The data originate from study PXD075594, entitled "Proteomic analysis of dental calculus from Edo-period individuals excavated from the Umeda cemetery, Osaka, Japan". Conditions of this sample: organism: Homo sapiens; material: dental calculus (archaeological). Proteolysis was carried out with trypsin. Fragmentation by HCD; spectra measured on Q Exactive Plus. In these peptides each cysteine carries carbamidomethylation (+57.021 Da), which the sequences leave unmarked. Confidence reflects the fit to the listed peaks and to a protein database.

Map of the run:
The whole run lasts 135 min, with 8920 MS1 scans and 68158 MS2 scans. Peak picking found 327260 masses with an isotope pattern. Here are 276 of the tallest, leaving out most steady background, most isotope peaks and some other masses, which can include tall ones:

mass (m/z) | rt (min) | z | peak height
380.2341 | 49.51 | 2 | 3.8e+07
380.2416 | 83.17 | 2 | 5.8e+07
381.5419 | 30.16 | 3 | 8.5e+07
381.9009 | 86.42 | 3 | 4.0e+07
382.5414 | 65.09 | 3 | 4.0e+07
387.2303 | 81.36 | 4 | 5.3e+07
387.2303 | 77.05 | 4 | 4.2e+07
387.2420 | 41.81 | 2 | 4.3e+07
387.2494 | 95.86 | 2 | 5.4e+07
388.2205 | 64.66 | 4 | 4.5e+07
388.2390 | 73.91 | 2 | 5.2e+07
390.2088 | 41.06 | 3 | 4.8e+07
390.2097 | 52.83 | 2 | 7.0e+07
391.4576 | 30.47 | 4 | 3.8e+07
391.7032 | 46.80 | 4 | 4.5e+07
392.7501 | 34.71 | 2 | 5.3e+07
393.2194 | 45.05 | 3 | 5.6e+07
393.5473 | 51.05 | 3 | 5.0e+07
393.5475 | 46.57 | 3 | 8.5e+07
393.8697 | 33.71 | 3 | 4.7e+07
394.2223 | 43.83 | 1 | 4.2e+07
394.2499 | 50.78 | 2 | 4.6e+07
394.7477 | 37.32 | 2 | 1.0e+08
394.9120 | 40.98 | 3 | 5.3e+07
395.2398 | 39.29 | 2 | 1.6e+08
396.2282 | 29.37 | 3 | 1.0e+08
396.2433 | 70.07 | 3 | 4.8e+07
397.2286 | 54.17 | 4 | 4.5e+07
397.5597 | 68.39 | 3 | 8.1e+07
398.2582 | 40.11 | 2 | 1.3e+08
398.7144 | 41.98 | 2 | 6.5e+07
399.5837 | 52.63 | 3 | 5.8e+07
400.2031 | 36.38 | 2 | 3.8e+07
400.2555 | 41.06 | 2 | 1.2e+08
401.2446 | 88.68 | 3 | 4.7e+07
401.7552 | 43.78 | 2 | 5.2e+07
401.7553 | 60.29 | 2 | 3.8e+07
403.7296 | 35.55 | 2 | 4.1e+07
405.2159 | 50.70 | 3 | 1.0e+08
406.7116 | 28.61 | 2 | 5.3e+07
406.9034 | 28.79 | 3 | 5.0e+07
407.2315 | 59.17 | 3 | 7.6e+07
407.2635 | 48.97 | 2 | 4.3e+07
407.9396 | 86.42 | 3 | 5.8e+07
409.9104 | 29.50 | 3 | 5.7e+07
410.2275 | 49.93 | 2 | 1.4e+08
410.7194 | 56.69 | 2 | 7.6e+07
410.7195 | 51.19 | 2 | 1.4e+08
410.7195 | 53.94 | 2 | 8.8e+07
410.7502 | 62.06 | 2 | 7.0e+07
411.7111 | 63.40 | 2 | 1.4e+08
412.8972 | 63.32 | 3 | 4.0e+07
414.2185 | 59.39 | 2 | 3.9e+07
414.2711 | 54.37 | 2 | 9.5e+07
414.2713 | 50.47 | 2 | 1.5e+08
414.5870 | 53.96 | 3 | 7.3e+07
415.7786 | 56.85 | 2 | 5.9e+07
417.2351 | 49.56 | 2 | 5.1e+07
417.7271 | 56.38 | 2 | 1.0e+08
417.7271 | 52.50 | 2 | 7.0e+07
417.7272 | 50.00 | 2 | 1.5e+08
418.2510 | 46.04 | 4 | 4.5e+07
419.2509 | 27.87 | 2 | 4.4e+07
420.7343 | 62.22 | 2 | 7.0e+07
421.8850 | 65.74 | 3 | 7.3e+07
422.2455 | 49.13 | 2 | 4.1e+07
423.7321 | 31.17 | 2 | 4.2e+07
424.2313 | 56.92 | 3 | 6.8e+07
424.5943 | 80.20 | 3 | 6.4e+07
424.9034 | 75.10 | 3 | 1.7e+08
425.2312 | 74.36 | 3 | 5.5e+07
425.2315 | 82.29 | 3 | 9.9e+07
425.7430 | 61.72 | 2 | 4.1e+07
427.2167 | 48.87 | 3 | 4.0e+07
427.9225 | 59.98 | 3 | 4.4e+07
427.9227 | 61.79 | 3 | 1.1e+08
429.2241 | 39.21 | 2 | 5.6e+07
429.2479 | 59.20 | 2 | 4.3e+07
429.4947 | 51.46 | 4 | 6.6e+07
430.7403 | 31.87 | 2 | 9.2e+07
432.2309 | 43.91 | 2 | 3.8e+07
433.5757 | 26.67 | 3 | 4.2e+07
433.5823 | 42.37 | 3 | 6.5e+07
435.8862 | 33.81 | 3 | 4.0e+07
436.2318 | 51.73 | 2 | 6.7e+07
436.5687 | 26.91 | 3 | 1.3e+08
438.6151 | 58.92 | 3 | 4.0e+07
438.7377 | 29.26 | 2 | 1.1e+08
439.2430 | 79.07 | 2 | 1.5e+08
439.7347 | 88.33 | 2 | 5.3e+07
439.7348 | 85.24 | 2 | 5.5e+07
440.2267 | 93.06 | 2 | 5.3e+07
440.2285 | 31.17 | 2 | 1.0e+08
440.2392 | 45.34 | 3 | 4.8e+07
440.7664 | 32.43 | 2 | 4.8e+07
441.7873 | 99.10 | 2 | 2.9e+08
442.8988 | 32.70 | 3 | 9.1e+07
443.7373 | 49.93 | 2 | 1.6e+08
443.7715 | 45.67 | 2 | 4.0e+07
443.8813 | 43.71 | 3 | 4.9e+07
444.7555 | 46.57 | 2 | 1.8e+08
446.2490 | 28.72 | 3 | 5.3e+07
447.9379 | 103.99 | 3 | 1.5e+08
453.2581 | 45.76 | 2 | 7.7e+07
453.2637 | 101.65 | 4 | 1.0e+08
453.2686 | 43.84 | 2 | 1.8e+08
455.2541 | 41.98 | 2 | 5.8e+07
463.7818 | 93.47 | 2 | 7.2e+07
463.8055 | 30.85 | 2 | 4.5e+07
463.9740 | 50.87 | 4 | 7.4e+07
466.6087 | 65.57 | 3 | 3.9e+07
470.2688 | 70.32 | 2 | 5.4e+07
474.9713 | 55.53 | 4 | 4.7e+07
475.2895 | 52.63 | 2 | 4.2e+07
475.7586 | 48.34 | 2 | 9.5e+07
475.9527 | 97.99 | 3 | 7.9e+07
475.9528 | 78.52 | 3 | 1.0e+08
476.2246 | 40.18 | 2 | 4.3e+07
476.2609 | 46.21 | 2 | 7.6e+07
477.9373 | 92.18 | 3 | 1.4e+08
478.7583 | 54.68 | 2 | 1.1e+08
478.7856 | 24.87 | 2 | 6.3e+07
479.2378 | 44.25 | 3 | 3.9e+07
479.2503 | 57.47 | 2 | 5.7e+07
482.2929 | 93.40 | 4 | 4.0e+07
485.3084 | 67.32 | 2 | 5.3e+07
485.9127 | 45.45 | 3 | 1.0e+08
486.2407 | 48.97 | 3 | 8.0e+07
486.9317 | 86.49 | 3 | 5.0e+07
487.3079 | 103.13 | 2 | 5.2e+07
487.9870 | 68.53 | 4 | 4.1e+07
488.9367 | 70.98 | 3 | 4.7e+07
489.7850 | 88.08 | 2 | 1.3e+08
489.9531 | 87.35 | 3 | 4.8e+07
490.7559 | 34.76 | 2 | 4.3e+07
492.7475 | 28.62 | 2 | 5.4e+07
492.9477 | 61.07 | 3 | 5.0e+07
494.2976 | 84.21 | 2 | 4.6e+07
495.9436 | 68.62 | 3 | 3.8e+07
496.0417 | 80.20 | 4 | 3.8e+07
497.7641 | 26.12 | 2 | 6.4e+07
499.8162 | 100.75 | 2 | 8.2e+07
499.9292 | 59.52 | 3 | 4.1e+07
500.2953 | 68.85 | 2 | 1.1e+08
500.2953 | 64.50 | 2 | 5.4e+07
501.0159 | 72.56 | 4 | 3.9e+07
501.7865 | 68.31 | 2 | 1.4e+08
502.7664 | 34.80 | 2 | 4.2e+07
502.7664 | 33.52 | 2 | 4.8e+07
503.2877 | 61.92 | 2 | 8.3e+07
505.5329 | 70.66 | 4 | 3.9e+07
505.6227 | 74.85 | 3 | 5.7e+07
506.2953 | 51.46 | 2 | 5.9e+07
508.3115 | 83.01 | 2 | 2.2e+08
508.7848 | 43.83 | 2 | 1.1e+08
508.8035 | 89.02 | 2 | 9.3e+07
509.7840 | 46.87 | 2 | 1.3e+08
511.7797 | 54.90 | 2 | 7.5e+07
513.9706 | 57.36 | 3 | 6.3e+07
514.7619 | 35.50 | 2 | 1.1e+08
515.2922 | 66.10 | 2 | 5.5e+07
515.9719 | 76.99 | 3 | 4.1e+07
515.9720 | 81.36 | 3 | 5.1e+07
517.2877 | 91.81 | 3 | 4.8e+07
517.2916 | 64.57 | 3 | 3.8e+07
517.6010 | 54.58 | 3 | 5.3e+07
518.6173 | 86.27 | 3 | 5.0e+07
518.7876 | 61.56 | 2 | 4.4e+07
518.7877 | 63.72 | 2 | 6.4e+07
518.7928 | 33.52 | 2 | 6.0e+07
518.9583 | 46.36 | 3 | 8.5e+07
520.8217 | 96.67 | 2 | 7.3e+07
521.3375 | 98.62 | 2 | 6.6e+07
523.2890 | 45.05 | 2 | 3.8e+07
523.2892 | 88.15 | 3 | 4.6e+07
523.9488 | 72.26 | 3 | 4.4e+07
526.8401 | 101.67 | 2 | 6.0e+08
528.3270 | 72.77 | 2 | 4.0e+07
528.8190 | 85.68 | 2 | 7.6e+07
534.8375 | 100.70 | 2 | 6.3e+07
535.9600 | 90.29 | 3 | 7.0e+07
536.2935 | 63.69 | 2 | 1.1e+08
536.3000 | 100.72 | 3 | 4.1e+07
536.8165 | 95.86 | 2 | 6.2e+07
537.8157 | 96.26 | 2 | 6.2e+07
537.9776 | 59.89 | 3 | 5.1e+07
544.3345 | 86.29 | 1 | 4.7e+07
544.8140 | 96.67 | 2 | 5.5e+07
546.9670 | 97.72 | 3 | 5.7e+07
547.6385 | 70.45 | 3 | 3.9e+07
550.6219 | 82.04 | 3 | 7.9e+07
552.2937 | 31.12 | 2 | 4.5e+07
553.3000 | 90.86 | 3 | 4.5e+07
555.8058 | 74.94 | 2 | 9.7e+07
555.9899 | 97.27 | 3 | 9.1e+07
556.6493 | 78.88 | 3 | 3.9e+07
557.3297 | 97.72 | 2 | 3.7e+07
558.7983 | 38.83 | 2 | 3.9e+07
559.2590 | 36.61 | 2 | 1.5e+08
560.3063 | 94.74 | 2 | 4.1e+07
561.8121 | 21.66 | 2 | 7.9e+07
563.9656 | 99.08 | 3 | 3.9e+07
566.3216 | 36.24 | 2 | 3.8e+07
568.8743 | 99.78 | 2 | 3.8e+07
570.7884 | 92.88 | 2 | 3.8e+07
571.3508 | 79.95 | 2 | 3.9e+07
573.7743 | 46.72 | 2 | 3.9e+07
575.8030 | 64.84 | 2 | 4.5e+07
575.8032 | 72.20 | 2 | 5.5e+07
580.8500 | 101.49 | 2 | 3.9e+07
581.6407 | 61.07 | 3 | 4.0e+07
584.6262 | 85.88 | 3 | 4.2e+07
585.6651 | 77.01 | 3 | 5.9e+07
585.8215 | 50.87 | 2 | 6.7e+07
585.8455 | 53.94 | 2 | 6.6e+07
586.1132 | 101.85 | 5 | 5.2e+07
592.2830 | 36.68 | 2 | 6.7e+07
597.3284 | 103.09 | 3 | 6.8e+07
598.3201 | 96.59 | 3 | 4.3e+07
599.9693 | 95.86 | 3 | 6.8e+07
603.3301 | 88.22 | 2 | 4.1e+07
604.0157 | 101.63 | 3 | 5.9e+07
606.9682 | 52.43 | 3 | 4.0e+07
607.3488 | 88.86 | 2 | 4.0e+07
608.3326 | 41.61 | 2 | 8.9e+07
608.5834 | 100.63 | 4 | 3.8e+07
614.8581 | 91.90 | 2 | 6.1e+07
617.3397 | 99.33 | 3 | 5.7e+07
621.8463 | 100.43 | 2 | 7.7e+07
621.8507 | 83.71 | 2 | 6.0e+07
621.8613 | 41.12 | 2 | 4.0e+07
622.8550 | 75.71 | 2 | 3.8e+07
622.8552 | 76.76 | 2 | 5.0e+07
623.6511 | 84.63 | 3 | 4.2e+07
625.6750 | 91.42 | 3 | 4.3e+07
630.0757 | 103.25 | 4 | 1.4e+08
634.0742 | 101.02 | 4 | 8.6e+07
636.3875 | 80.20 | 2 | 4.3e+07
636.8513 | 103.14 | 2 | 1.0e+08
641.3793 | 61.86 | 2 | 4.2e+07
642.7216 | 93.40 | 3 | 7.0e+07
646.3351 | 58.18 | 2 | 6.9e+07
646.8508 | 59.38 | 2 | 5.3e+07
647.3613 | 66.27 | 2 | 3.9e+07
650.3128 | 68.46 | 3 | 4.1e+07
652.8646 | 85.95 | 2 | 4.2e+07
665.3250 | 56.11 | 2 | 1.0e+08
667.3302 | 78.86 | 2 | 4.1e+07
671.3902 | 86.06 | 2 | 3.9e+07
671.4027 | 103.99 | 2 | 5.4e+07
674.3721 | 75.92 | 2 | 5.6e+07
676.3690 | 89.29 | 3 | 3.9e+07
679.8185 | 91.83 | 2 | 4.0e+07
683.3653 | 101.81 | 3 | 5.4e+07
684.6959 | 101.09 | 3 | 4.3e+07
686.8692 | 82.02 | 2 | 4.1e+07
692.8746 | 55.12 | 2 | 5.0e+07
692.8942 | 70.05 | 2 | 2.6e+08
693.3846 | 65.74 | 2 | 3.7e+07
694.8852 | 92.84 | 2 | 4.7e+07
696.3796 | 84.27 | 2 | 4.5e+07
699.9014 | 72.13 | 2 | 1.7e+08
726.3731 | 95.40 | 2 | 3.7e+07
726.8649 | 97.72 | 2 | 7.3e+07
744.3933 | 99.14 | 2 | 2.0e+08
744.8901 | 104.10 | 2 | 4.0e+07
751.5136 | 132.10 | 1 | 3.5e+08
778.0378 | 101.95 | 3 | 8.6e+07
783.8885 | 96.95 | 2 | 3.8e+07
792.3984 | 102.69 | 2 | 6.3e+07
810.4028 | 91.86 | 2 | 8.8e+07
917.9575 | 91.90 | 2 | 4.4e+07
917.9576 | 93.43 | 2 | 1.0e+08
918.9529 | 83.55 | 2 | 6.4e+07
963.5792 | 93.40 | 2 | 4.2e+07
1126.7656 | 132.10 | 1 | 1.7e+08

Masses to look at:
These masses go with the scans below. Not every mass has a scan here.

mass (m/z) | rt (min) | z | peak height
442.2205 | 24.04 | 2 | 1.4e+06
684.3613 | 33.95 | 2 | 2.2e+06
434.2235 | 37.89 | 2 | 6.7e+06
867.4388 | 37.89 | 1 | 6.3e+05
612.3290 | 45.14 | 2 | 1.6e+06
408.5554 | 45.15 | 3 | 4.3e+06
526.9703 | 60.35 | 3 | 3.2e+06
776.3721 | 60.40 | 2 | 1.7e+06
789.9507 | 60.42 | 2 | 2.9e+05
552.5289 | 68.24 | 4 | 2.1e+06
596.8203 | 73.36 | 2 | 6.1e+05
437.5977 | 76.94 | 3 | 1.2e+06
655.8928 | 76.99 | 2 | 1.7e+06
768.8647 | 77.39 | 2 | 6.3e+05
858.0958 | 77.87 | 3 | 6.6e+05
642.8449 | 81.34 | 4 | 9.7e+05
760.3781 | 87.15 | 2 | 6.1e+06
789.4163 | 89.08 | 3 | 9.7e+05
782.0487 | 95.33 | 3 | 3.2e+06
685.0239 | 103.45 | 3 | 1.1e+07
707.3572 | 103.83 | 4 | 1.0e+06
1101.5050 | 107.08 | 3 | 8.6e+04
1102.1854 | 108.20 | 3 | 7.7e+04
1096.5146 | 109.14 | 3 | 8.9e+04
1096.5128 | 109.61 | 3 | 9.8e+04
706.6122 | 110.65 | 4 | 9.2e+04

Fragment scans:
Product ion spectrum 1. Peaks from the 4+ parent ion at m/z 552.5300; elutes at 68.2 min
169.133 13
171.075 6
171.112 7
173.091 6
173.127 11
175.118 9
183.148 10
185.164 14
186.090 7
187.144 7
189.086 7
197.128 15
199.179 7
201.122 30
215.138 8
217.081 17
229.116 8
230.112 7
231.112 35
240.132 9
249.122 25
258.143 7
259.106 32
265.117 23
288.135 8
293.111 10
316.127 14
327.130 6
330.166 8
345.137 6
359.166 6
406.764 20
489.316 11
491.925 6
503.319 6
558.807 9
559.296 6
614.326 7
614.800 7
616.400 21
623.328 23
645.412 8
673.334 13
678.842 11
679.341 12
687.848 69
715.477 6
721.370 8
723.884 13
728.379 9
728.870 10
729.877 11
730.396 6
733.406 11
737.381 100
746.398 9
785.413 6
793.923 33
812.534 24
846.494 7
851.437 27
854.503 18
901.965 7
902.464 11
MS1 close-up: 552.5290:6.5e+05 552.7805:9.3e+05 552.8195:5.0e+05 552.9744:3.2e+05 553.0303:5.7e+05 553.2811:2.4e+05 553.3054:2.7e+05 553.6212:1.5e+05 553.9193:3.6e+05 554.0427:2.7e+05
Identified fragments:
y4 489.32
y10++ 558.81
y11++ 623.33
y12++ 687.85
y13++ 737.38
y13+++ 491.93
y14++ 793.92
y15++ 851.44
y16++ 901.97
y11-H2O++ 614.33
y12-H2O++ 678.84
y12-NH3++ 679.34
y13-H2O++ 728.38
y13-NH3++ 728.87
y14-NH3++ 785.41
b2-H2O 259.11
b3-H2O 316.13
a2 249.12
internal AT 173.09
internal TD-CO 189.09
internal DI-CO 201.12
internal TD 217.08
internal DI 229.12
internal GAT 230.11
internal TDI 330.17
internal GATD 345.14
y16++ isotope 902.46
Proposed peptide: EFGATDIVEERGEEGVSRVK
Estimated confidence: 90%
Also possible: none

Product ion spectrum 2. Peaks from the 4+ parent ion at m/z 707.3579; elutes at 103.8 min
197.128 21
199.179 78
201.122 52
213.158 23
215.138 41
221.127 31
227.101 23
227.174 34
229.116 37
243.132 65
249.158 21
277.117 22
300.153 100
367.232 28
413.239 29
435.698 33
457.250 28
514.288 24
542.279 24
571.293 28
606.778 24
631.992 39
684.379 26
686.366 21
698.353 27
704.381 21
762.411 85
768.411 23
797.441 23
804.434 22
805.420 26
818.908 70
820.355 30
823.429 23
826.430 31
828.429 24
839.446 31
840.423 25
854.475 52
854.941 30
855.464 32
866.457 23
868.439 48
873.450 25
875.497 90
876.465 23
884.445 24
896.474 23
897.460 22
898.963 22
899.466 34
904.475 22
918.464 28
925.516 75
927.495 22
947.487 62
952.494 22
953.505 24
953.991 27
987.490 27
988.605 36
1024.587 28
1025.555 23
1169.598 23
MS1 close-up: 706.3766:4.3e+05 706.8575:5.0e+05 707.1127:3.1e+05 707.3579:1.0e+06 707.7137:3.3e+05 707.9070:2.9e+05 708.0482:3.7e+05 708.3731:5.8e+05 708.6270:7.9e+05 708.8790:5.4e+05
Identified fragments: none made
Proposed peptide: no reliable match

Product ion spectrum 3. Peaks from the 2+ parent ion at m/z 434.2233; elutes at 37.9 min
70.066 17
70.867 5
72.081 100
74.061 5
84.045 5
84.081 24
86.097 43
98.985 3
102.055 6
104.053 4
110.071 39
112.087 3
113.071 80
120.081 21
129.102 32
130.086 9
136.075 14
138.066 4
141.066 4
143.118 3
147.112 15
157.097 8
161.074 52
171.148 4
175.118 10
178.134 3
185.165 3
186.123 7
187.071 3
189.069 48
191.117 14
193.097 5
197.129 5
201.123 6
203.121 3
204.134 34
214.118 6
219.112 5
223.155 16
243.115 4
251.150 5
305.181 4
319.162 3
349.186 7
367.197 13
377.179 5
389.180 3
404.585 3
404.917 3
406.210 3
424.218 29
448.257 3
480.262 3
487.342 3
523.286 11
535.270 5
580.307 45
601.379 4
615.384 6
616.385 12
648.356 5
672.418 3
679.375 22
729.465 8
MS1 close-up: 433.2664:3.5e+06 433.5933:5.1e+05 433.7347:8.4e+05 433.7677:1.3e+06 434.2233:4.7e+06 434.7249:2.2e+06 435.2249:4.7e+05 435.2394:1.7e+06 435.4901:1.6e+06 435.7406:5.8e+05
Identified fragments:
y1 147.11
y2 204.13
y3 367.20
y4 424.22
y5 523.29
y6 580.31
y7 679.38
b2 189.07
y1-H2O 129.10
y1-NH3 130.09
y2-H2O 186.12
y3-H2O 349.19
y4-H2O 406.21
a2 161.07
internal VG 157.10
internal GVG 214.12
internal GVGY 377.18
immonium V 72.08
immonium K-NH3 84.08
immonium M 104.05
immonium Y 136.08
Proposed peptide: GMVGVGYGK
Estimated confidence: 99%
Also possible: none

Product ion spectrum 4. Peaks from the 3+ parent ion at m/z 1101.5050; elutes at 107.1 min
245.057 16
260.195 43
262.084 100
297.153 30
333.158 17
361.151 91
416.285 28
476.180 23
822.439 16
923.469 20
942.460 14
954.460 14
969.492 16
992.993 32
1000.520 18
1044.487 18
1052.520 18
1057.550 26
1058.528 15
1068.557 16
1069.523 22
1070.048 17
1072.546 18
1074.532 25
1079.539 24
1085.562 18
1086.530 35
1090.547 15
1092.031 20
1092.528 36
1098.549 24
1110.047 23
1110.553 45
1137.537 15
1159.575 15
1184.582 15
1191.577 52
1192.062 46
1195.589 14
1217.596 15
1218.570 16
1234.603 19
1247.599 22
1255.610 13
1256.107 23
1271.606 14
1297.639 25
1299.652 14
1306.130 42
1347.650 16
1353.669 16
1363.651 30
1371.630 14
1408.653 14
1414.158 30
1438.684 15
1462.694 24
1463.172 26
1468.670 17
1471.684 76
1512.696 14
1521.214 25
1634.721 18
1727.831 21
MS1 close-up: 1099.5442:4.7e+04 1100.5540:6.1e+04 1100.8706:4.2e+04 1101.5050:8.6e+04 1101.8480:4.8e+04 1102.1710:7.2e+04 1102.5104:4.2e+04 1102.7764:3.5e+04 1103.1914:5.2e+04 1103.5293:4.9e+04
Identified fragments:
y2 260.20
y4 416.29
y7 822.44
y8 923.47
y9 1086.53
y10 1217.60
y15 1727.83
y16++ 942.46
y17++ 992.99
y18++ 1074.53
y19++ 1110.05
y20++ 1191.58
y21++ 1255.61
y22++ 1306.13
y23++ 1363.65
y24++ 1414.16
y25++ 1471.68
y26++ 1521.21
b2 262.08
b3 361.15
b4 476.18
y9-NH3 1069.52
y22-NH3++ 1297.64
y25-H2O++ 1462.69
y25-NH3++ 1463.17
y26-NH3++ 1512.70
b2-NH3 245.06
b3-CH4SO 297.15
a3 333.16
y19++ isotope 1110.55
y21++ isotope 1256.11
Proposed peptide: M[Oxidation]NVDTDTQYAYTRPVAGWMYTNYEGVLK
Estimated confidence: 99%
Also possible: none

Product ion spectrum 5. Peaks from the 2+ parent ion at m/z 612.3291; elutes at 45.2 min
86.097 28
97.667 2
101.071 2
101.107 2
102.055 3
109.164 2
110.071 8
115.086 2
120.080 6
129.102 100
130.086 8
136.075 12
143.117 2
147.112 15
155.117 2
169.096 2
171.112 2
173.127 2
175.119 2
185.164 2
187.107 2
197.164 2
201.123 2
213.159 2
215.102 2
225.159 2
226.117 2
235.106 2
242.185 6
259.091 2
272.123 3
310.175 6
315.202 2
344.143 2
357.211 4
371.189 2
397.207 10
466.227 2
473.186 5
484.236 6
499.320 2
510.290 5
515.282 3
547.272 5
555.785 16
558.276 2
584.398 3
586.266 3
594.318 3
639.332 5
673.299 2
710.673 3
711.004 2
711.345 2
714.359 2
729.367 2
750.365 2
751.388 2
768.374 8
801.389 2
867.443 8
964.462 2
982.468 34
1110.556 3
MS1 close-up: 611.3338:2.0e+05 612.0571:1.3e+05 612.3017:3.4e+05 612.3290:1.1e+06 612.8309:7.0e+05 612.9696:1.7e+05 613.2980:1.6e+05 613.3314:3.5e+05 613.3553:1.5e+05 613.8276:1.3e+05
Identified fragments:
y1 147.11
y2 310.18
y3 397.21
y4 510.29
y5 639.33
y6 768.37
y7 867.44
y8 982.47
y9 1110.56
y9++ 555.79
b2 242.19
b3 357.21
b6 714.36
y1-H2O 129.10
y1-NH3 130.09
y6-H2O 750.37
y8-H2O 964.46
y9-NH3++ 547.27
b2-NH3 225.16
internal LS-CO 173.13
internal DV-CO 187.11
internal LS 201.12
internal DV 215.10
internal EE 259.09
internal DVE 344.14
internal DVEE 473.19
immonium L/I 86.10
immonium K 101.11
immonium E 102.06
immonium Y 136.08
Proposed peptide: IKDVEELSYK
Estimated confidence: 99%
Also possible: none

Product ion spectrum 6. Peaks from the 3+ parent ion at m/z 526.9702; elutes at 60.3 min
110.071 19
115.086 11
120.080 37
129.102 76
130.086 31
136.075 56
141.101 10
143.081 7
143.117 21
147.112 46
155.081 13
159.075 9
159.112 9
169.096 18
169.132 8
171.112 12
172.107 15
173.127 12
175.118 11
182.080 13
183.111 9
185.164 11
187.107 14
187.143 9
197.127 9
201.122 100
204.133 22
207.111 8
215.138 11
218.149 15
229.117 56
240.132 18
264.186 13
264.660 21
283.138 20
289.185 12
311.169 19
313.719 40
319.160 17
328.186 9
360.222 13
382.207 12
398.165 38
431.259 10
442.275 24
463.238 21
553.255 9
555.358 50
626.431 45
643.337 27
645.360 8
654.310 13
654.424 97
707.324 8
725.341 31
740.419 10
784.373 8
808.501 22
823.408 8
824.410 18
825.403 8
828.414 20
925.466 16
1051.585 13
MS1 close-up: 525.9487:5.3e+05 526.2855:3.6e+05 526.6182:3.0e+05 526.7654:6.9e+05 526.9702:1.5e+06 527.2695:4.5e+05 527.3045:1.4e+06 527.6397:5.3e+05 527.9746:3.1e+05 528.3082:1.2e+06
Identified fragments:
y1 147.11
y2 218.15
y3 289.19
y4 360.22
y5 431.26
y6++ 264.66
y7 643.34
y9 828.41
y10 925.47
y10++ 463.24
y15++ 740.42
b2 187.11
b4 442.28
b5 555.36
b6 654.42
b8 808.50
b10 1051.59
y1-H2O 129.10
y1-NH3 130.09
y2-NH3 201.12
b2-H2O 169.10
a2 159.11
a6 626.43
internal AA-CO 115.09
internal AA 143.08
internal PG 155.08
internal VP-CO 169.13
internal VP 197.13
internal PAA 240.13
internal PGQ 283.14
internal PAAA 311.17
internal VPGQ 382.21
internal PGQD 398.17
Proposed peptide: VSVRLVPGQDPAAAAK
Estimated confidence: 99%
Also possible: none

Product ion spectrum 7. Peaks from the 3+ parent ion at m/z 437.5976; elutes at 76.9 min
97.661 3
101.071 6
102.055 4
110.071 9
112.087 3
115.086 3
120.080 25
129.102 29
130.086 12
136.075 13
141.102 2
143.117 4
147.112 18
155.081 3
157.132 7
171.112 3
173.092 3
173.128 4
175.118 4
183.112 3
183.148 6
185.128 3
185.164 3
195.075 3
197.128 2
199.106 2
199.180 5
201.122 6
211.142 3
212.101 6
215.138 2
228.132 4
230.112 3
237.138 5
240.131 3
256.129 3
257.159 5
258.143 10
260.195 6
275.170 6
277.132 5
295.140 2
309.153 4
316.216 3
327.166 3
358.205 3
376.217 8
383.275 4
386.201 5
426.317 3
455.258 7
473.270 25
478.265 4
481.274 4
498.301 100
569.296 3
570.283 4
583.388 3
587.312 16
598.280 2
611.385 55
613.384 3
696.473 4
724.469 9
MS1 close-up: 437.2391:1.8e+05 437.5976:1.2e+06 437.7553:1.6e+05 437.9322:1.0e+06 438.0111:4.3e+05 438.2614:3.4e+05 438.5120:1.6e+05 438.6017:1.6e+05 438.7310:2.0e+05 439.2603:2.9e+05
Identified fragments:
y1 147.11
y2 275.17
y3 376.22
y4 473.27
y4++ 237.14
y5 587.31
b3 383.28
b4 498.30
b5 611.39
b6 724.47
y1-H2O 129.10
y1-NH3 130.09
y2-H2O 257.16
y2-NH3 258.14
y3-H2O 358.21
y4-H2O 455.26
y4-H2O++ 228.13
y5-H2O 569.30
y5-NH3 570.28
b4-NH3 481.27
a5 583.39
a6 696.47
internal PT-CO 171.11
internal PT 199.11
internal NP 212.10
internal TQ 230.11
internal PTQ-H2O 309.15
internal PTQ 327.17
immonium Q 101.07
immonium R-NH3 112.09
Proposed peptide: RLIDIINPTQK
Estimated confidence: 99%
Also possible: none

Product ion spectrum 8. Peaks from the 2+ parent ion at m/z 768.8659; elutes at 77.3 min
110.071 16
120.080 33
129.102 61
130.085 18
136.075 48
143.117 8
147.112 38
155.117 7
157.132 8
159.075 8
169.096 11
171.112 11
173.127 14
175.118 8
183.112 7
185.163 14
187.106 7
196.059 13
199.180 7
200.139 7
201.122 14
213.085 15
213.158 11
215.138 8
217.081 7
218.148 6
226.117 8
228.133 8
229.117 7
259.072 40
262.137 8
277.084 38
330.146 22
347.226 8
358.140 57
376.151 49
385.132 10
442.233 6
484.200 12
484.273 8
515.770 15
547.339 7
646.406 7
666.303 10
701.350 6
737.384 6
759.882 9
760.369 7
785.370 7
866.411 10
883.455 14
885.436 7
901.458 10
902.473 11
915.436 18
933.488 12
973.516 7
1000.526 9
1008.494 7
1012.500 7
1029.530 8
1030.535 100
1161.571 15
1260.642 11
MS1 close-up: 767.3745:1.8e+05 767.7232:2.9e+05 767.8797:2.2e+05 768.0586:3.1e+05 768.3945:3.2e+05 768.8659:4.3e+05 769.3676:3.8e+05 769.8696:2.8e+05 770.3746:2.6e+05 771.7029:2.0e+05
Identified fragments:
y1 147.11
y3 347.23
y5 547.34
y6 646.41
y9 933.49
y10 1030.54
y10++ 515.77
y11 1161.57
y12 1260.64
b2 277.08
b3 376.15
y1-H2O 129.10
y1-NH3 130.09
b2-CH4SO 213.09
b2-H2O 259.07
b3-H2O 358.14
internal VS-H2O 169.10
internal SI-CO 173.13
internal SI-H2O 183.11
internal VS 187.11
internal SI 201.12
internal IT 215.14
internal PGDN[Deamidated] 385.13
internal PGDN[Deamidated]V 484.20
Proposed peptide: EM[Oxidation]VMPGDN[Deamidated]VSITVK
Estimated confidence: 95%
Also possible: none

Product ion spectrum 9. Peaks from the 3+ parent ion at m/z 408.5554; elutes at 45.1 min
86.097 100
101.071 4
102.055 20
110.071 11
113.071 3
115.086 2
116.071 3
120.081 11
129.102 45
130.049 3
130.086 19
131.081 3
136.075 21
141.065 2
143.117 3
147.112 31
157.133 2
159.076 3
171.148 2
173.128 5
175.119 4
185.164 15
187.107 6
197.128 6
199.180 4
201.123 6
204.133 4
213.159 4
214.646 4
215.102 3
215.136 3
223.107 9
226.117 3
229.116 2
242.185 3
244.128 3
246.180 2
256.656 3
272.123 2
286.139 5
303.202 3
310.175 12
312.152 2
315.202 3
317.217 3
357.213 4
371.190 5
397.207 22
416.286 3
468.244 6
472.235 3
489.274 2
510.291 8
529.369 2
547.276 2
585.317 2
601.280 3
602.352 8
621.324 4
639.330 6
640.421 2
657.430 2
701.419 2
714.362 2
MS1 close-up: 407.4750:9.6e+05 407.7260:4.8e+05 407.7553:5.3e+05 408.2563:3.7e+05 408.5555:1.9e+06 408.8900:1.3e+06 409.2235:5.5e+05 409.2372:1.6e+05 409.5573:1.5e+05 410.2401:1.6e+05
Same neutral mass as scan 5, in a different charge state and at about the same time. The peaks in common include that scan's b2, b3, b6, y1, y2, y3, y4 and y5.
Identified fragments:
y1 147.11
y2 310.18
y3 397.21
y4 510.29
y5 639.33
b2 242.19
b3 357.21
b5 585.32
b6 714.36
y1-H2O 129.10
y1-NH3 130.09
y5-H2O 621.32
y9-NH3++ 547.28
internal LS-CO 173.13
internal DV-CO 187.11
internal LS 201.12
internal DV 215.10
internal VE 229.12
internal KD 244.13
internal KDVE 472.24
immonium L/I 86.10
immonium E 102.06
immonium Y 136.08
Proposed peptide: IKDVEELSYK
Estimated confidence: 99%
Also possible: none

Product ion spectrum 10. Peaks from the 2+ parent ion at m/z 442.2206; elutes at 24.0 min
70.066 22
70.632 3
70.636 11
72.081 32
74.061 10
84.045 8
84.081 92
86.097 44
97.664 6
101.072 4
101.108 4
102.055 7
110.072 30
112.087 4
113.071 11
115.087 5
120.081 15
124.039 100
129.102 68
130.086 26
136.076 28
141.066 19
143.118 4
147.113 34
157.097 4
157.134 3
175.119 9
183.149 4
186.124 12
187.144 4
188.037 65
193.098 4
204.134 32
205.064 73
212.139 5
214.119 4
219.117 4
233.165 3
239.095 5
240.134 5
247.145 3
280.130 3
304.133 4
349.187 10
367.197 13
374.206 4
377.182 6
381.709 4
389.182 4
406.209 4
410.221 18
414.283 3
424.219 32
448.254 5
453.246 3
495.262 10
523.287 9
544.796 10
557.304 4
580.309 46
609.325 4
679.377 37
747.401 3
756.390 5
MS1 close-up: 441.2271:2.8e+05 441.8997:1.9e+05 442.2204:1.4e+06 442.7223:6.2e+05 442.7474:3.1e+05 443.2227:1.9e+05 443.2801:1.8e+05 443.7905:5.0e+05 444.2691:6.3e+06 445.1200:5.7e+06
Compared with scan 3, this peptide measures about 15.99 Da heavier. The peaks in common include that scan's y1, y2, y3, y4, y5, y6 and y7. Shifted by that mass: scan 3's b2 to 205.06.
Identified fragments:
y1 147.11
y2 204.13
y3 367.20
y4 424.22
y5 523.29
y6 580.31
y7 679.38
b2 205.06
b3 304.13
y1-H2O 129.10
y1-NH3 130.09
y2-H2O 186.12
y3-H2O 349.19
y4-H2O 406.21
b2-CH4SO 141.07
b3-CH4SO 240.13
b6-CH4SO 453.25
prec-CH4SO++ 410.22
internal GVG 214.12
internal GVGY 377.18
immonium V 72.08
immonium K-NH3 84.08
immonium K 101.11
immonium Y 136.08
Proposed peptide: GM[Oxidation]VGVGYGK
Estimated confidence: 99%
Also possible: none

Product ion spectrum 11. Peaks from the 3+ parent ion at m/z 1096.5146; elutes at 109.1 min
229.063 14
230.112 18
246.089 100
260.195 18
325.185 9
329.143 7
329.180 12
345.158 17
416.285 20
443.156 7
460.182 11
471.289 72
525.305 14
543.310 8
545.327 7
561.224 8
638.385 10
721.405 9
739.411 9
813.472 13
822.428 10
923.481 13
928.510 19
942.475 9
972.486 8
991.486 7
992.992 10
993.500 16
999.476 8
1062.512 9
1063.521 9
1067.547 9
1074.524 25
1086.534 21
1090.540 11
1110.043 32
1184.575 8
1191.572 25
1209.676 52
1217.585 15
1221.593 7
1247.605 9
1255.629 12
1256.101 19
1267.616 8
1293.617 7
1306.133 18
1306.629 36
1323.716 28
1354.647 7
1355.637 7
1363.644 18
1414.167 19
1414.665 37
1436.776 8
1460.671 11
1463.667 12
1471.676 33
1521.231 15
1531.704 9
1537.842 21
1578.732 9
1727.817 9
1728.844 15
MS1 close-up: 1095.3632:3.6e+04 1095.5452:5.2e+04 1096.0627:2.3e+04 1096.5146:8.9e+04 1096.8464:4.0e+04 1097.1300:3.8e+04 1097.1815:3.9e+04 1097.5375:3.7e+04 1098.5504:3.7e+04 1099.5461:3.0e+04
Identified fragments:
y2 260.20
y4 416.29
y5 545.33
y7 822.43
y8 923.48
y9 1086.53
y10 1217.59
y12 1460.67
y13 1531.70
y15 1727.82
y16++ 942.48
y17++ 992.99
y18++ 1074.52
y19++ 1110.04
y20++ 1191.57
y22++ 1306.13
y23++ 1363.64
y24++ 1414.17
y25++ 1471.68
y26++ 1521.23
b2 246.09
b3 345.16
b4 460.18
b5 561.22
y23-H2O++ 1354.65
b2-NH3 229.06
b4-NH3 443.16
internal TQ 230.11
internal PVAG 325.19
internal NVD 329.14
y17++ isotope 993.50
y22++ isotope 1306.63
y24++ isotope 1414.67
Proposed peptide: MNVDTDTQYAYTRPVAGWMYTNYEGVLK with an M+1 precursor
Estimated confidence: 99%
Also possible: none

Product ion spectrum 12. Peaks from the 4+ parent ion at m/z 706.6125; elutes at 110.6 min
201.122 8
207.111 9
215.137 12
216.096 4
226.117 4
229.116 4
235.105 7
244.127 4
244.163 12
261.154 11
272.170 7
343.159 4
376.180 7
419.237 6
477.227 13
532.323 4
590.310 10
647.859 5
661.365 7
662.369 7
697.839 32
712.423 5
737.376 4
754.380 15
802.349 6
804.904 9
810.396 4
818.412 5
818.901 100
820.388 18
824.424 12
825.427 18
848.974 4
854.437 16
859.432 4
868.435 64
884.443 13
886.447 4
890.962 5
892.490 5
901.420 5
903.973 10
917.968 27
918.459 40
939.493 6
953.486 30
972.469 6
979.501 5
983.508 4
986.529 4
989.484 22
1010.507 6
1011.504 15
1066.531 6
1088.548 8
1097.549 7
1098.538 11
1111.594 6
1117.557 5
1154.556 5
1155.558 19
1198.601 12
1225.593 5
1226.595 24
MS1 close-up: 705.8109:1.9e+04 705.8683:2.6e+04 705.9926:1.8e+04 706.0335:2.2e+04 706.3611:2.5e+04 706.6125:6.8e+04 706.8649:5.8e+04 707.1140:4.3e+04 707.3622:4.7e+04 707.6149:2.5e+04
Identified fragments:
y2 261.15
y3 376.18
y4 477.23
y5 590.31
y9 989.48
y10 1088.55
b8 979.50
b12++ 697.84
b13++ 754.38
b14++ 818.90
b15++ 868.44
b16++ 917.97
b17++ 953.49
b20++ 1117.56
y2-NH3 244.13
y7-NH3 802.35
y8-NH3 901.42
b15-H2O++ 859.43
internal DI-CO 201.12
internal LT 215.14
internal DI 229.12
internal NDL 343.16
Proposed peptide: NFFRALTERGSDIEVVAVNDLTDNK
Estimated confidence: 90%
Also possible: none

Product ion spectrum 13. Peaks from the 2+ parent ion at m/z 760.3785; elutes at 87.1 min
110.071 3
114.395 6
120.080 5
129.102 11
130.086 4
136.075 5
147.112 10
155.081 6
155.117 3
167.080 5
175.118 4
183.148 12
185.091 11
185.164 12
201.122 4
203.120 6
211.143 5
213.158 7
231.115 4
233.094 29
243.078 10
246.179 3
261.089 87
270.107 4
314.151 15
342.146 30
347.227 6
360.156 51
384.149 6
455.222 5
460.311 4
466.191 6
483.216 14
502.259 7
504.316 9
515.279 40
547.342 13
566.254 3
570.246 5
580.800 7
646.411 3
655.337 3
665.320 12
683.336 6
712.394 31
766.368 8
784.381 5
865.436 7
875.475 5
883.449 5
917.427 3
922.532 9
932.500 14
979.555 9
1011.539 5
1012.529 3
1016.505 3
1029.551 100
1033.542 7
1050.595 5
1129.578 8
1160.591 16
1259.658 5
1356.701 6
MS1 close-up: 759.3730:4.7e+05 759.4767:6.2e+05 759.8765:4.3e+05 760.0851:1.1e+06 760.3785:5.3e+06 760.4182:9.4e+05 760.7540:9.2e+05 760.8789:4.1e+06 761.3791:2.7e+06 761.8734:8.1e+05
Compared with scan 8, this peptide measures about 16.97 Da lighter. The peaks in common include scan 8's y1, y3, y5 and y6.
Identified fragments:
y1 147.11
y2 246.18
y3 347.23
y4 460.31
y5 547.34
y6 646.41
y8 875.48
y9 932.50
y10 1029.55
y10++ 515.28
y11 1160.59
y11++ 580.80
y12 1259.66
b2 261.09
b3 360.16
y1-H2O 129.10
y1-NH3 130.09
y10-H2O 1011.54
y10-NH3 1012.53
b2-H2O 243.08
b3-H2O 342.15
a2 233.09
internal PG 155.08
internal SI 201.12
internal MV-CO 203.12
internal MV 231.12
internal PGD 270.11
internal PGDN 384.15
internal PGDNV 483.22
internal PGDNVS 570.25
Proposed peptide: EMVMPGDNVSITVK
Estimated confidence: 99%
Also possible: none

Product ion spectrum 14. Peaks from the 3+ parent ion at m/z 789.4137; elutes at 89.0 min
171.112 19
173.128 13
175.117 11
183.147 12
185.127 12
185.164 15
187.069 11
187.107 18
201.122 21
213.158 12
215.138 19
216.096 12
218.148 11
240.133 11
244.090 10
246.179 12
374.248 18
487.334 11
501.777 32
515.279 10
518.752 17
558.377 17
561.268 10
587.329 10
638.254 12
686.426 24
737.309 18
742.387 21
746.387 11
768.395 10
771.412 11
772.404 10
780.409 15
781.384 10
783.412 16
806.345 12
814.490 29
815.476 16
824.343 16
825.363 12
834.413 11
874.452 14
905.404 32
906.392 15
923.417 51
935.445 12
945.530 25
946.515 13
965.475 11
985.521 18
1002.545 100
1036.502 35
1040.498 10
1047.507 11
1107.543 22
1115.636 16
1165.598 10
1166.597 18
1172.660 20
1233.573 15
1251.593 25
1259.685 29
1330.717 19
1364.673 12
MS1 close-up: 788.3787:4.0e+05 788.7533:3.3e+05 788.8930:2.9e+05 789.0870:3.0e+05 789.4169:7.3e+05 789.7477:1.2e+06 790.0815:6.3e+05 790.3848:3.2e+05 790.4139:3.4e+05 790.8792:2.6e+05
Identified fragments:
y2 218.15
y3 374.25
y4 487.33
y5 558.38
y6 686.43
y7 814.49
y8 945.53
y9 1002.55
y9++ 501.78
y10 1115.64
y11 1172.66
y12 1259.69
y13 1330.72
b7 638.25
b8 737.31
b9 824.34
b10 923.42
b11 1036.50
b11++ 518.75
b12 1107.54
b14 1251.59
b15 1364.67
y2-NH3 201.12
y9-NH3 985.52
b9-H2O 806.35
b10-H2O 905.40
b14-H2O 1233.57
prec-H2O+++ 783.41
internal GI 171.11
internal LA 185.13
internal VL-CO 185.16
internal VS 187.11
internal VL 213.16
internal ASG 216.10
Proposed peptide: AAGGDHEVSVLASGIGMQQALRAK
Estimated confidence: 99%
Also possible: none

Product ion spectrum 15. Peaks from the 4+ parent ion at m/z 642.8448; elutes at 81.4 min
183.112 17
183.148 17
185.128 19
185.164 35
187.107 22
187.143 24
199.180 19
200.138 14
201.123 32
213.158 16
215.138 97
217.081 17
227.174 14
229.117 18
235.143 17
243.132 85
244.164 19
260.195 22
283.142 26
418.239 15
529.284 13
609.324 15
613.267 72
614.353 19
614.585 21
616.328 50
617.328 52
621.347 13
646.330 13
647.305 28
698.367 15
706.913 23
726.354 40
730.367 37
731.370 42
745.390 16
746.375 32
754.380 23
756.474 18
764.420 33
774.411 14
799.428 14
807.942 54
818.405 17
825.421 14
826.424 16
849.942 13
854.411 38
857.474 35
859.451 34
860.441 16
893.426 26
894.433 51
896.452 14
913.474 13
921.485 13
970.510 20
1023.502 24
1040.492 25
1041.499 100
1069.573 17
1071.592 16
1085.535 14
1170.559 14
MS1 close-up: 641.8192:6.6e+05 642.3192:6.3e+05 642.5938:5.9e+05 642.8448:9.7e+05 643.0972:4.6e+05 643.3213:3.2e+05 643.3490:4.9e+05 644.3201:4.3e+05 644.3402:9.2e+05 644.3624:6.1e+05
Identified fragments:
y2 260.20
y11++ 614.35
y13++ 706.91
y14++ 764.42
y15++ 807.94
y16++ 857.47
b6 613.27
b7 726.35
b8 854.41
y15-NH3++ 799.43
Proposed peptide: HFEAAGLQVSDGKVTRDGQPLTLK with an M+1 precursor
Estimated confidence: 90%
Also possible: none

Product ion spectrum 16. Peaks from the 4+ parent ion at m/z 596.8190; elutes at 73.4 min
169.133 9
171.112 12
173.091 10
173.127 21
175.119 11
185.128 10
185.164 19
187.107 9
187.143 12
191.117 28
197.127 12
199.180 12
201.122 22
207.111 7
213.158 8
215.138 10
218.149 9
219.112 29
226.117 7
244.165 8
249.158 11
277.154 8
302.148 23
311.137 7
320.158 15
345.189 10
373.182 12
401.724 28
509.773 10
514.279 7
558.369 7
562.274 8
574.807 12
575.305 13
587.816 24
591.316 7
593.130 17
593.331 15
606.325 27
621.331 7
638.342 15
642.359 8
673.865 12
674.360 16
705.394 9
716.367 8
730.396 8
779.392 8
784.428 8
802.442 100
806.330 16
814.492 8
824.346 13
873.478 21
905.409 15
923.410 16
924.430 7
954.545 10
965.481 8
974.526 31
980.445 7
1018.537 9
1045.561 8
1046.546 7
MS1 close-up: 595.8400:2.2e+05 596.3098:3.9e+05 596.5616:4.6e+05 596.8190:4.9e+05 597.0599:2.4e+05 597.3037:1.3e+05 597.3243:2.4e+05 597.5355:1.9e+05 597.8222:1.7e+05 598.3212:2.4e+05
Identified fragments:
y2 218.15
y5 558.37
y7 814.49
y9 1018.54
y9++ 509.77
y12++ 638.34
y13++ 673.87
y14++ 730.40
b9 824.35
b10 923.41
y2-NH3 201.12
y9-CH4SO 954.55
b9-H2O 806.33
b10-H2O 905.41
Proposed peptide: AAGGDHEVSVLASGIGM[Oxidation]QQALRAK with an M+2 precursor
Estimated confidence: 90%
Also possible: none

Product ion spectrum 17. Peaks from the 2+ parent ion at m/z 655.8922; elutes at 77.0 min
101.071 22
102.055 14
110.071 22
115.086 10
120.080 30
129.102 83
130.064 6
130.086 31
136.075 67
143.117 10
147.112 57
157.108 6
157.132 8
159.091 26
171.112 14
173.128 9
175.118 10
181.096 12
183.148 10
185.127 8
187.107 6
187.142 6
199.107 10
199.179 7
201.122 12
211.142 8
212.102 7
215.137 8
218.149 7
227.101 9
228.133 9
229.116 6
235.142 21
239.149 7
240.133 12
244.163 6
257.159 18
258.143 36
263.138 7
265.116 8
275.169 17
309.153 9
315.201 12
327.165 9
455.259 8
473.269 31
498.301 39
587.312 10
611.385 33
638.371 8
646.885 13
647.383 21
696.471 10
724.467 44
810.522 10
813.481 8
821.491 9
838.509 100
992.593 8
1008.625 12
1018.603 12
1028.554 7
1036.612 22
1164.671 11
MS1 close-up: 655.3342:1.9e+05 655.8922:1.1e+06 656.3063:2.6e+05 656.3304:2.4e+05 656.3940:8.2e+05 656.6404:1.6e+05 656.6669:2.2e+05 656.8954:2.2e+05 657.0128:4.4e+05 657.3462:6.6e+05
The same neutral mass as scan 7, in a different charge state and at about the same time. The peaks in common include scan 7's b4, b5, b6, y1, y2, y4 and y5.
Identified fragments:
y1 147.11
y2 275.17
y4 473.27
y5 587.31
y7 813.48
b4 498.30
b5 611.39
b6 724.47
b7 838.51
b9 1036.61
b10 1164.67
y1-H2O 129.10
y1-NH3 130.09
y2-H2O 257.16
y2-NH3 258.14
y4-H2O 455.26
b7-NH3 821.49
b9-H2O 1018.60
a6 696.47
prec-H2O++ 646.89
prec-NH3++ 647.38
internal PT-CO 171.11
internal PT-H2O 181.10
internal PT 199.11
internal ID-CO 201.12
internal NP 212.10
internal IN 228.13
internal ID 229.12
internal PTQ-H2O 309.15
internal PTQ 327.17
immonium Q 101.07
Proposed peptide: RLIDIINPTQK
Estimated confidence: 99%
Also possible: none

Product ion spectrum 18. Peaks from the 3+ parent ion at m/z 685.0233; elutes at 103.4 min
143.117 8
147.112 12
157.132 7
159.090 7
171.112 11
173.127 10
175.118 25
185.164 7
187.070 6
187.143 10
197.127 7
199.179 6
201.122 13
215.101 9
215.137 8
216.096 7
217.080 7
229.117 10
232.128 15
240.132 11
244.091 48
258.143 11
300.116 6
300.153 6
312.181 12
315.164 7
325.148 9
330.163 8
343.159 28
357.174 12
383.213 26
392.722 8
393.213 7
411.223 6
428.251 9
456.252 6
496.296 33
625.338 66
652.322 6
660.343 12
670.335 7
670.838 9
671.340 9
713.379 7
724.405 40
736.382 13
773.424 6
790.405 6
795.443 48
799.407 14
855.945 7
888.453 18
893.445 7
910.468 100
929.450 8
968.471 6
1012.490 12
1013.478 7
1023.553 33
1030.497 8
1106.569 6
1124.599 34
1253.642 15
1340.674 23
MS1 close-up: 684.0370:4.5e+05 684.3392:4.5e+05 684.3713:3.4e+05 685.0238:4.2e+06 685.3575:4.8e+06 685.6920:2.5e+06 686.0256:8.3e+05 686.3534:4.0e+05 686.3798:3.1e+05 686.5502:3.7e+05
Identified fragments:
y1 175.12
y3 383.21
y4 496.30
y5 625.34
y6 724.41
y7 795.44
y8 910.47
y9 1023.55
y10 1124.60
y11 1253.64
y12 1340.67
y12++ 670.84
y15++ 799.41
y16++ 855.95
b2 215.10
b3 343.16
b7 713.38
b9 929.45
b10 1030.50
y8-NH3 893.45
y15-H2O++ 790.41
b3-H2O 325.15
b10-H2O 1012.49
b10-NH3 1013.48
a3 315.16
internal IG-CO 143.12
internal IG 171.11
internal SL-CO 173.13
internal DA 187.07
internal TI-CO 187.14
internal TI-H2O 197.13
internal SL 201.12
internal TI 215.14
internal N[Deamidated]Q-CO 216.10
internal SE 217.08
internal ID 229.12
internal IGS-H2O 240.13
internal N[Deamidated]Q 244.09
internal IGS 258.14
internal IDA 300.15
internal LSE 330.16
internal N[Deamidated]QI 357.17
y12++ isotope 671.34
Proposed peptide: VN[Deamidated]QIGSLSETIDAVELAHR
Estimated confidence: 95%
Also possible: none

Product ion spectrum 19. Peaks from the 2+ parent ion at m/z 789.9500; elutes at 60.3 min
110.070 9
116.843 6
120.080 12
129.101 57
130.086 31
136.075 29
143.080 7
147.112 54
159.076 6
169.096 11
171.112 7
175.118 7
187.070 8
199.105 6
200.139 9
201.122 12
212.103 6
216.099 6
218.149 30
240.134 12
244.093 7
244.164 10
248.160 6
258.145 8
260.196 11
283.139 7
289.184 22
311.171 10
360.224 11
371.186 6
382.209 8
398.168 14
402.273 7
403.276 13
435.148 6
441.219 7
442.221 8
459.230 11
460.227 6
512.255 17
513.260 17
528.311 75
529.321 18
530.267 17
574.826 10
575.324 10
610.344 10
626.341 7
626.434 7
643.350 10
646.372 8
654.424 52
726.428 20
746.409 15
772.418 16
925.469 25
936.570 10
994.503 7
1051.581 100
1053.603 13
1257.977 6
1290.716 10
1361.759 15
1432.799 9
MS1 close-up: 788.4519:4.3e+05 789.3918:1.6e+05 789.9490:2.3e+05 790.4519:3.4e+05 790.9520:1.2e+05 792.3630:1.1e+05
The same neutral mass as scan 6, in a different charge state and at about the same time. The peaks in common include that scan's b6, b10, y1, y2, y3, y4, y7 and y10.
Identified fragments:
y1 147.11
y2 218.15
y3 289.18
y4 360.22
y6 528.31
y7 643.35
y10 925.47
b6 654.42
b9 936.57
b10 1051.58
b11++ 574.83
b12++ 610.34
b13 1290.72
b14 1361.76
b15 1432.80
y1-H2O 129.10
y1-NH3 130.09
y2-H2O 200.14
y2-NH3 201.12
b2-H2O 169.10
a6 626.43
internal AA 143.08
internal QD-CO 216.10
internal PAA 240.13
internal QD 244.09
internal PGQ 283.14
internal PAAA 311.17
internal VPGQ 382.21
internal PGQD 398.17
b11++ isotope 575.32
Proposed peptide: VSVRLVPGQDPAAAAK
Estimated confidence: 99%
Also possible: none

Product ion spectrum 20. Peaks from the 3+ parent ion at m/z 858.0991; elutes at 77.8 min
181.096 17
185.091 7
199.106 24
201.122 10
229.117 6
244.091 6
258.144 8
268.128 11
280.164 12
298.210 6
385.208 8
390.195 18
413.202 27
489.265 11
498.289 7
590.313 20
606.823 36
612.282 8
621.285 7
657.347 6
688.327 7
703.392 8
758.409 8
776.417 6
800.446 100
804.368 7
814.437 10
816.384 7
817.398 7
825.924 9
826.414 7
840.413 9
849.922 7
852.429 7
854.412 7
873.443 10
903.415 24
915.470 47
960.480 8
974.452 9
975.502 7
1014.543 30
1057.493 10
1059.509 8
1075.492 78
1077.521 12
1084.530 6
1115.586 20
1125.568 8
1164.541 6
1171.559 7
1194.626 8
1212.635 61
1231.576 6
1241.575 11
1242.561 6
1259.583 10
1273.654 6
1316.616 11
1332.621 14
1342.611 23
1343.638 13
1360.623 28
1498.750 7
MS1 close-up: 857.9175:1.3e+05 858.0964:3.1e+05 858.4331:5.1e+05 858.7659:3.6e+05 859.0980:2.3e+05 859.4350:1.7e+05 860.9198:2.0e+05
Identified fragments:
y4 390.20
y5 489.27
y6 590.31
y7 703.39
y8 800.45
y9 915.47
y10 1014.54
y11 1115.59
y12 1212.64
y12++ 606.82
y13++ 657.35
b8 758.41
b9 873.44
b10 960.48
b11 1075.49
b13 1259.58
b14 1360.62
y2-H2O 258.14
y12-H2O 1194.63
y21-NH3++ 1084.53
b11-H2O 1057.49
b13-H2O 1241.58
b13-NH3 1242.56
b13-H2O++ 621.29
b14-H2O 1342.61
a13 1231.58
a14 1332.62
internal TP-H2O 181.10
internal PS 185.09
internal TP 199.11
internal TV 201.12
internal GGE 244.09
internal PTVD 413.20
Proposed peptide: TASGATLRDSDPSTPTVDPLTVGGEK
Estimated confidence: 99%
Also possible: none

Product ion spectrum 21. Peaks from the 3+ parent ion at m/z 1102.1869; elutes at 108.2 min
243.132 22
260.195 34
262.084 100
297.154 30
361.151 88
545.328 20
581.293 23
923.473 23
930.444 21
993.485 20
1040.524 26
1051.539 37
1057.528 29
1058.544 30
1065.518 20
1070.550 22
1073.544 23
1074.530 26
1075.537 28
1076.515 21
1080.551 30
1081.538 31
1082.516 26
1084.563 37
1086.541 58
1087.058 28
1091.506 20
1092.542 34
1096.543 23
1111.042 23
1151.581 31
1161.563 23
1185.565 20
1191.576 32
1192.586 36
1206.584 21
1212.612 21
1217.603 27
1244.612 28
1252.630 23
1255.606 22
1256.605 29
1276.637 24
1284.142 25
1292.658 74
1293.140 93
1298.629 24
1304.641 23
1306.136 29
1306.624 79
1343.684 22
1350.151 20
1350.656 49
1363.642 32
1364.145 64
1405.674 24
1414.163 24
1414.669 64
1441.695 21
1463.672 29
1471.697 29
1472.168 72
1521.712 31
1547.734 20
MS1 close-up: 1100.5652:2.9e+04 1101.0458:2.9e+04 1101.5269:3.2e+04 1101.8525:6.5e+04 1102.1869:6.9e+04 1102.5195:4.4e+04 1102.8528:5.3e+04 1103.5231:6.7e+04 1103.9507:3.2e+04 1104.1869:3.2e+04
Identified fragments:
y2 260.20
y5 545.33
y8 923.47
y9 1086.54
y18++ 1074.53
y20++ 1191.58
y21++ 1255.61
y22++ 1306.14
y23++ 1363.64
y24++ 1414.16
y25++ 1471.70
b2 262.08
b3 361.15
y18-H2O++ 1065.52
y24-NH3++ 1405.67
b3-CH4SO 297.15
y23++ isotope 1364.15
y24++ isotope 1414.67
Proposed peptide: M[Oxidation]NVDTDTQYAYTRPVAGWMYTNYEGVLK with an M+2 precursor
Estimated confidence: 85%
Also possible: none

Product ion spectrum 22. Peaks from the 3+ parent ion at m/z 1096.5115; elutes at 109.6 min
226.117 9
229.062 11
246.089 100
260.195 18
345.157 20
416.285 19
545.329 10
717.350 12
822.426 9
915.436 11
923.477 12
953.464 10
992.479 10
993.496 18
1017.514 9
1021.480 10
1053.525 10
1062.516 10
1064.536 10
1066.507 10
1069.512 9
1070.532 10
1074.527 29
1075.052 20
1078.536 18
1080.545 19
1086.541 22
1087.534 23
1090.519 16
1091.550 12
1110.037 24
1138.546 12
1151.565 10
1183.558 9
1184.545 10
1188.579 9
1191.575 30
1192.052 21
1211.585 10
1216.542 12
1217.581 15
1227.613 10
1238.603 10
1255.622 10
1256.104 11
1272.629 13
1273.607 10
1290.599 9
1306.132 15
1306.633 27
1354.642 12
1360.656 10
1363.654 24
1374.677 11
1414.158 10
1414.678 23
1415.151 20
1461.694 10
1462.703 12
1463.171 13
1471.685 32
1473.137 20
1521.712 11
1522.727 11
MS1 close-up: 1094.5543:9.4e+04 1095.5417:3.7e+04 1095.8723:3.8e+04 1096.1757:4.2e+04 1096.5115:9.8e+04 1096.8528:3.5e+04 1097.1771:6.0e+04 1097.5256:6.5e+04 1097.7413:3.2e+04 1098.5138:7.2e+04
Identified fragments:
y2 260.20
y4 416.29
y5 545.33
y7 822.43
y8 923.48
y9 1086.54
y10 1217.58
y18++ 1074.53
y19++ 1110.04
y20++ 1191.58
y22++ 1306.13
y23++ 1363.65
y24++ 1414.16
y25++ 1471.69
b2 246.09
b3 345.16
y9-NH3 1069.51
y23-H2O++ 1354.64
y25-NH3++ 1463.17
b2-NH3 229.06
y22++ isotope 1306.63
Proposed peptide: MNVDTDTQYAYTRPVAGWMYTNYEGVLK with an M+1 precursor
Estimated confidence: 98%
Also possible: none

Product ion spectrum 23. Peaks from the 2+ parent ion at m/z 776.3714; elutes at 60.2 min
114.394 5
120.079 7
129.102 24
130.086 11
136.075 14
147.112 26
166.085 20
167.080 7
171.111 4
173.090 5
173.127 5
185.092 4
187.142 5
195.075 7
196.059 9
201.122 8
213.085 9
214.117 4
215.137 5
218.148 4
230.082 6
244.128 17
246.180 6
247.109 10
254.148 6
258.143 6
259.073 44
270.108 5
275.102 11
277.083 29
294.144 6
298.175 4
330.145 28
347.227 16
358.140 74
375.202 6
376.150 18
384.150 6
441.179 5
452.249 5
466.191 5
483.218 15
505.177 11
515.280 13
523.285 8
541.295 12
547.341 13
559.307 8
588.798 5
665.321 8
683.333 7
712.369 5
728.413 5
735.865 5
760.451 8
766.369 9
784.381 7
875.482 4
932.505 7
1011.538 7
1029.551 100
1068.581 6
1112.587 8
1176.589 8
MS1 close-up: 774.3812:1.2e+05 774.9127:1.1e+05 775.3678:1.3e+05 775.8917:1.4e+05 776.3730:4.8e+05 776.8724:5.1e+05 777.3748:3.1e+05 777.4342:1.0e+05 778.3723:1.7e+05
Against scan 8, the neutral mass is about 15.01 Da heavier. The peaks in common include scan 8's b2, b3, y1, y3 and y5. Shifted by that mass: that scan's y11 to 1176.59.
Identified fragments:
y1 147.11
y2 246.18
y3 347.23
y5 547.34
y7 760.45
y8 875.48
y9 932.51
y10 1029.55
y10++ 515.28
y11 1176.59
y11++ 588.80
b2 277.08
b3 376.15
y1-H2O 129.10
y1-NH3 130.09
y10-H2O 1011.54
y11-CH4SO 1112.59
b2-CH4SO 213.09
b2-H2O 259.07
b3-H2O 358.14
b4-H2O 505.18
internal SI-CO 173.13
internal IT-CO 187.14
internal SI 201.12
internal NV 214.12
internal IT 215.14
internal M[Oxidation]V 247.11
internal PGD 270.11
internal PGDN 384.15
internal PGDNV 483.22
Proposed peptide: EM[Oxidation]VM[Oxidation]PGDNVSITVK
Estimated confidence: 99%
Also possible: none

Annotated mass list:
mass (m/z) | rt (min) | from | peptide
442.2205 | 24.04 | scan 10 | GM[Oxidation]VGVGYGK
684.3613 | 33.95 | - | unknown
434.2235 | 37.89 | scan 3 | GMVGVGYGK
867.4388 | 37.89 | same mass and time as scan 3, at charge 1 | GMVGVGYGK
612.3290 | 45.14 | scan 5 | IKDVEELSYK
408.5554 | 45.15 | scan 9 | IKDVEELSYK
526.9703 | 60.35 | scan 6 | VSVRLVPGQDPAAAAK
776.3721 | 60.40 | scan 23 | EM[Oxidation]VM[Oxidation]PGDNVSITVK
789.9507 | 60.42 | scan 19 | VSVRLVPGQDPAAAAK
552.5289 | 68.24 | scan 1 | EFGATDIVEERGEEGVSRVK
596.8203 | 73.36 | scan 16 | AAGGDHEVSVLASGIGM[Oxidation]QQALRAK with an M+2 precursor
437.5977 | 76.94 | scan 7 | RLIDIINPTQK
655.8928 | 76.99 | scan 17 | RLIDIINPTQK
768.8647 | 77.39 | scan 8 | EM[Oxidation]VMPGDN[Deamidated]VSITVK
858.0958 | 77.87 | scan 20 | TASGATLRDSDPSTPTVDPLTVGGEK
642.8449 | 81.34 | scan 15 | HFEAAGLQVSDGKVTRDGQPLTLK with an M+1 precursor
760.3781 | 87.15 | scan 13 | EMVMPGDNVSITVK
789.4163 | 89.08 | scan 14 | AAGGDHEVSVLASGIGMQQALRAK
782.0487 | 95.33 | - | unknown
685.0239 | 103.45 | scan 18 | VN[Deamidated]QIGSLSETIDAVELAHR
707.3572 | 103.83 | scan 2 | unknown
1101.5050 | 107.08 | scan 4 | M[Oxidation]NVDTDTQYAYTRPVAGWMYTNYEGVLK
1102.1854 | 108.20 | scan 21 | M[Oxidation]NVDTDTQYAYTRPVAGWMYTNYEGVLK with an M+2 precursor
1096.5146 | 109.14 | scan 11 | MNVDTDTQYAYTRPVAGWMYTNYEGVLK with an M+1 precursor
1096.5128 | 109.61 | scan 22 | MNVDTDTQYAYTRPVAGWMYTNYEGVLK with an M+1 precursor
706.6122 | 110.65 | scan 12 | NFFRALTERGSDIEVVAVNDLTDNK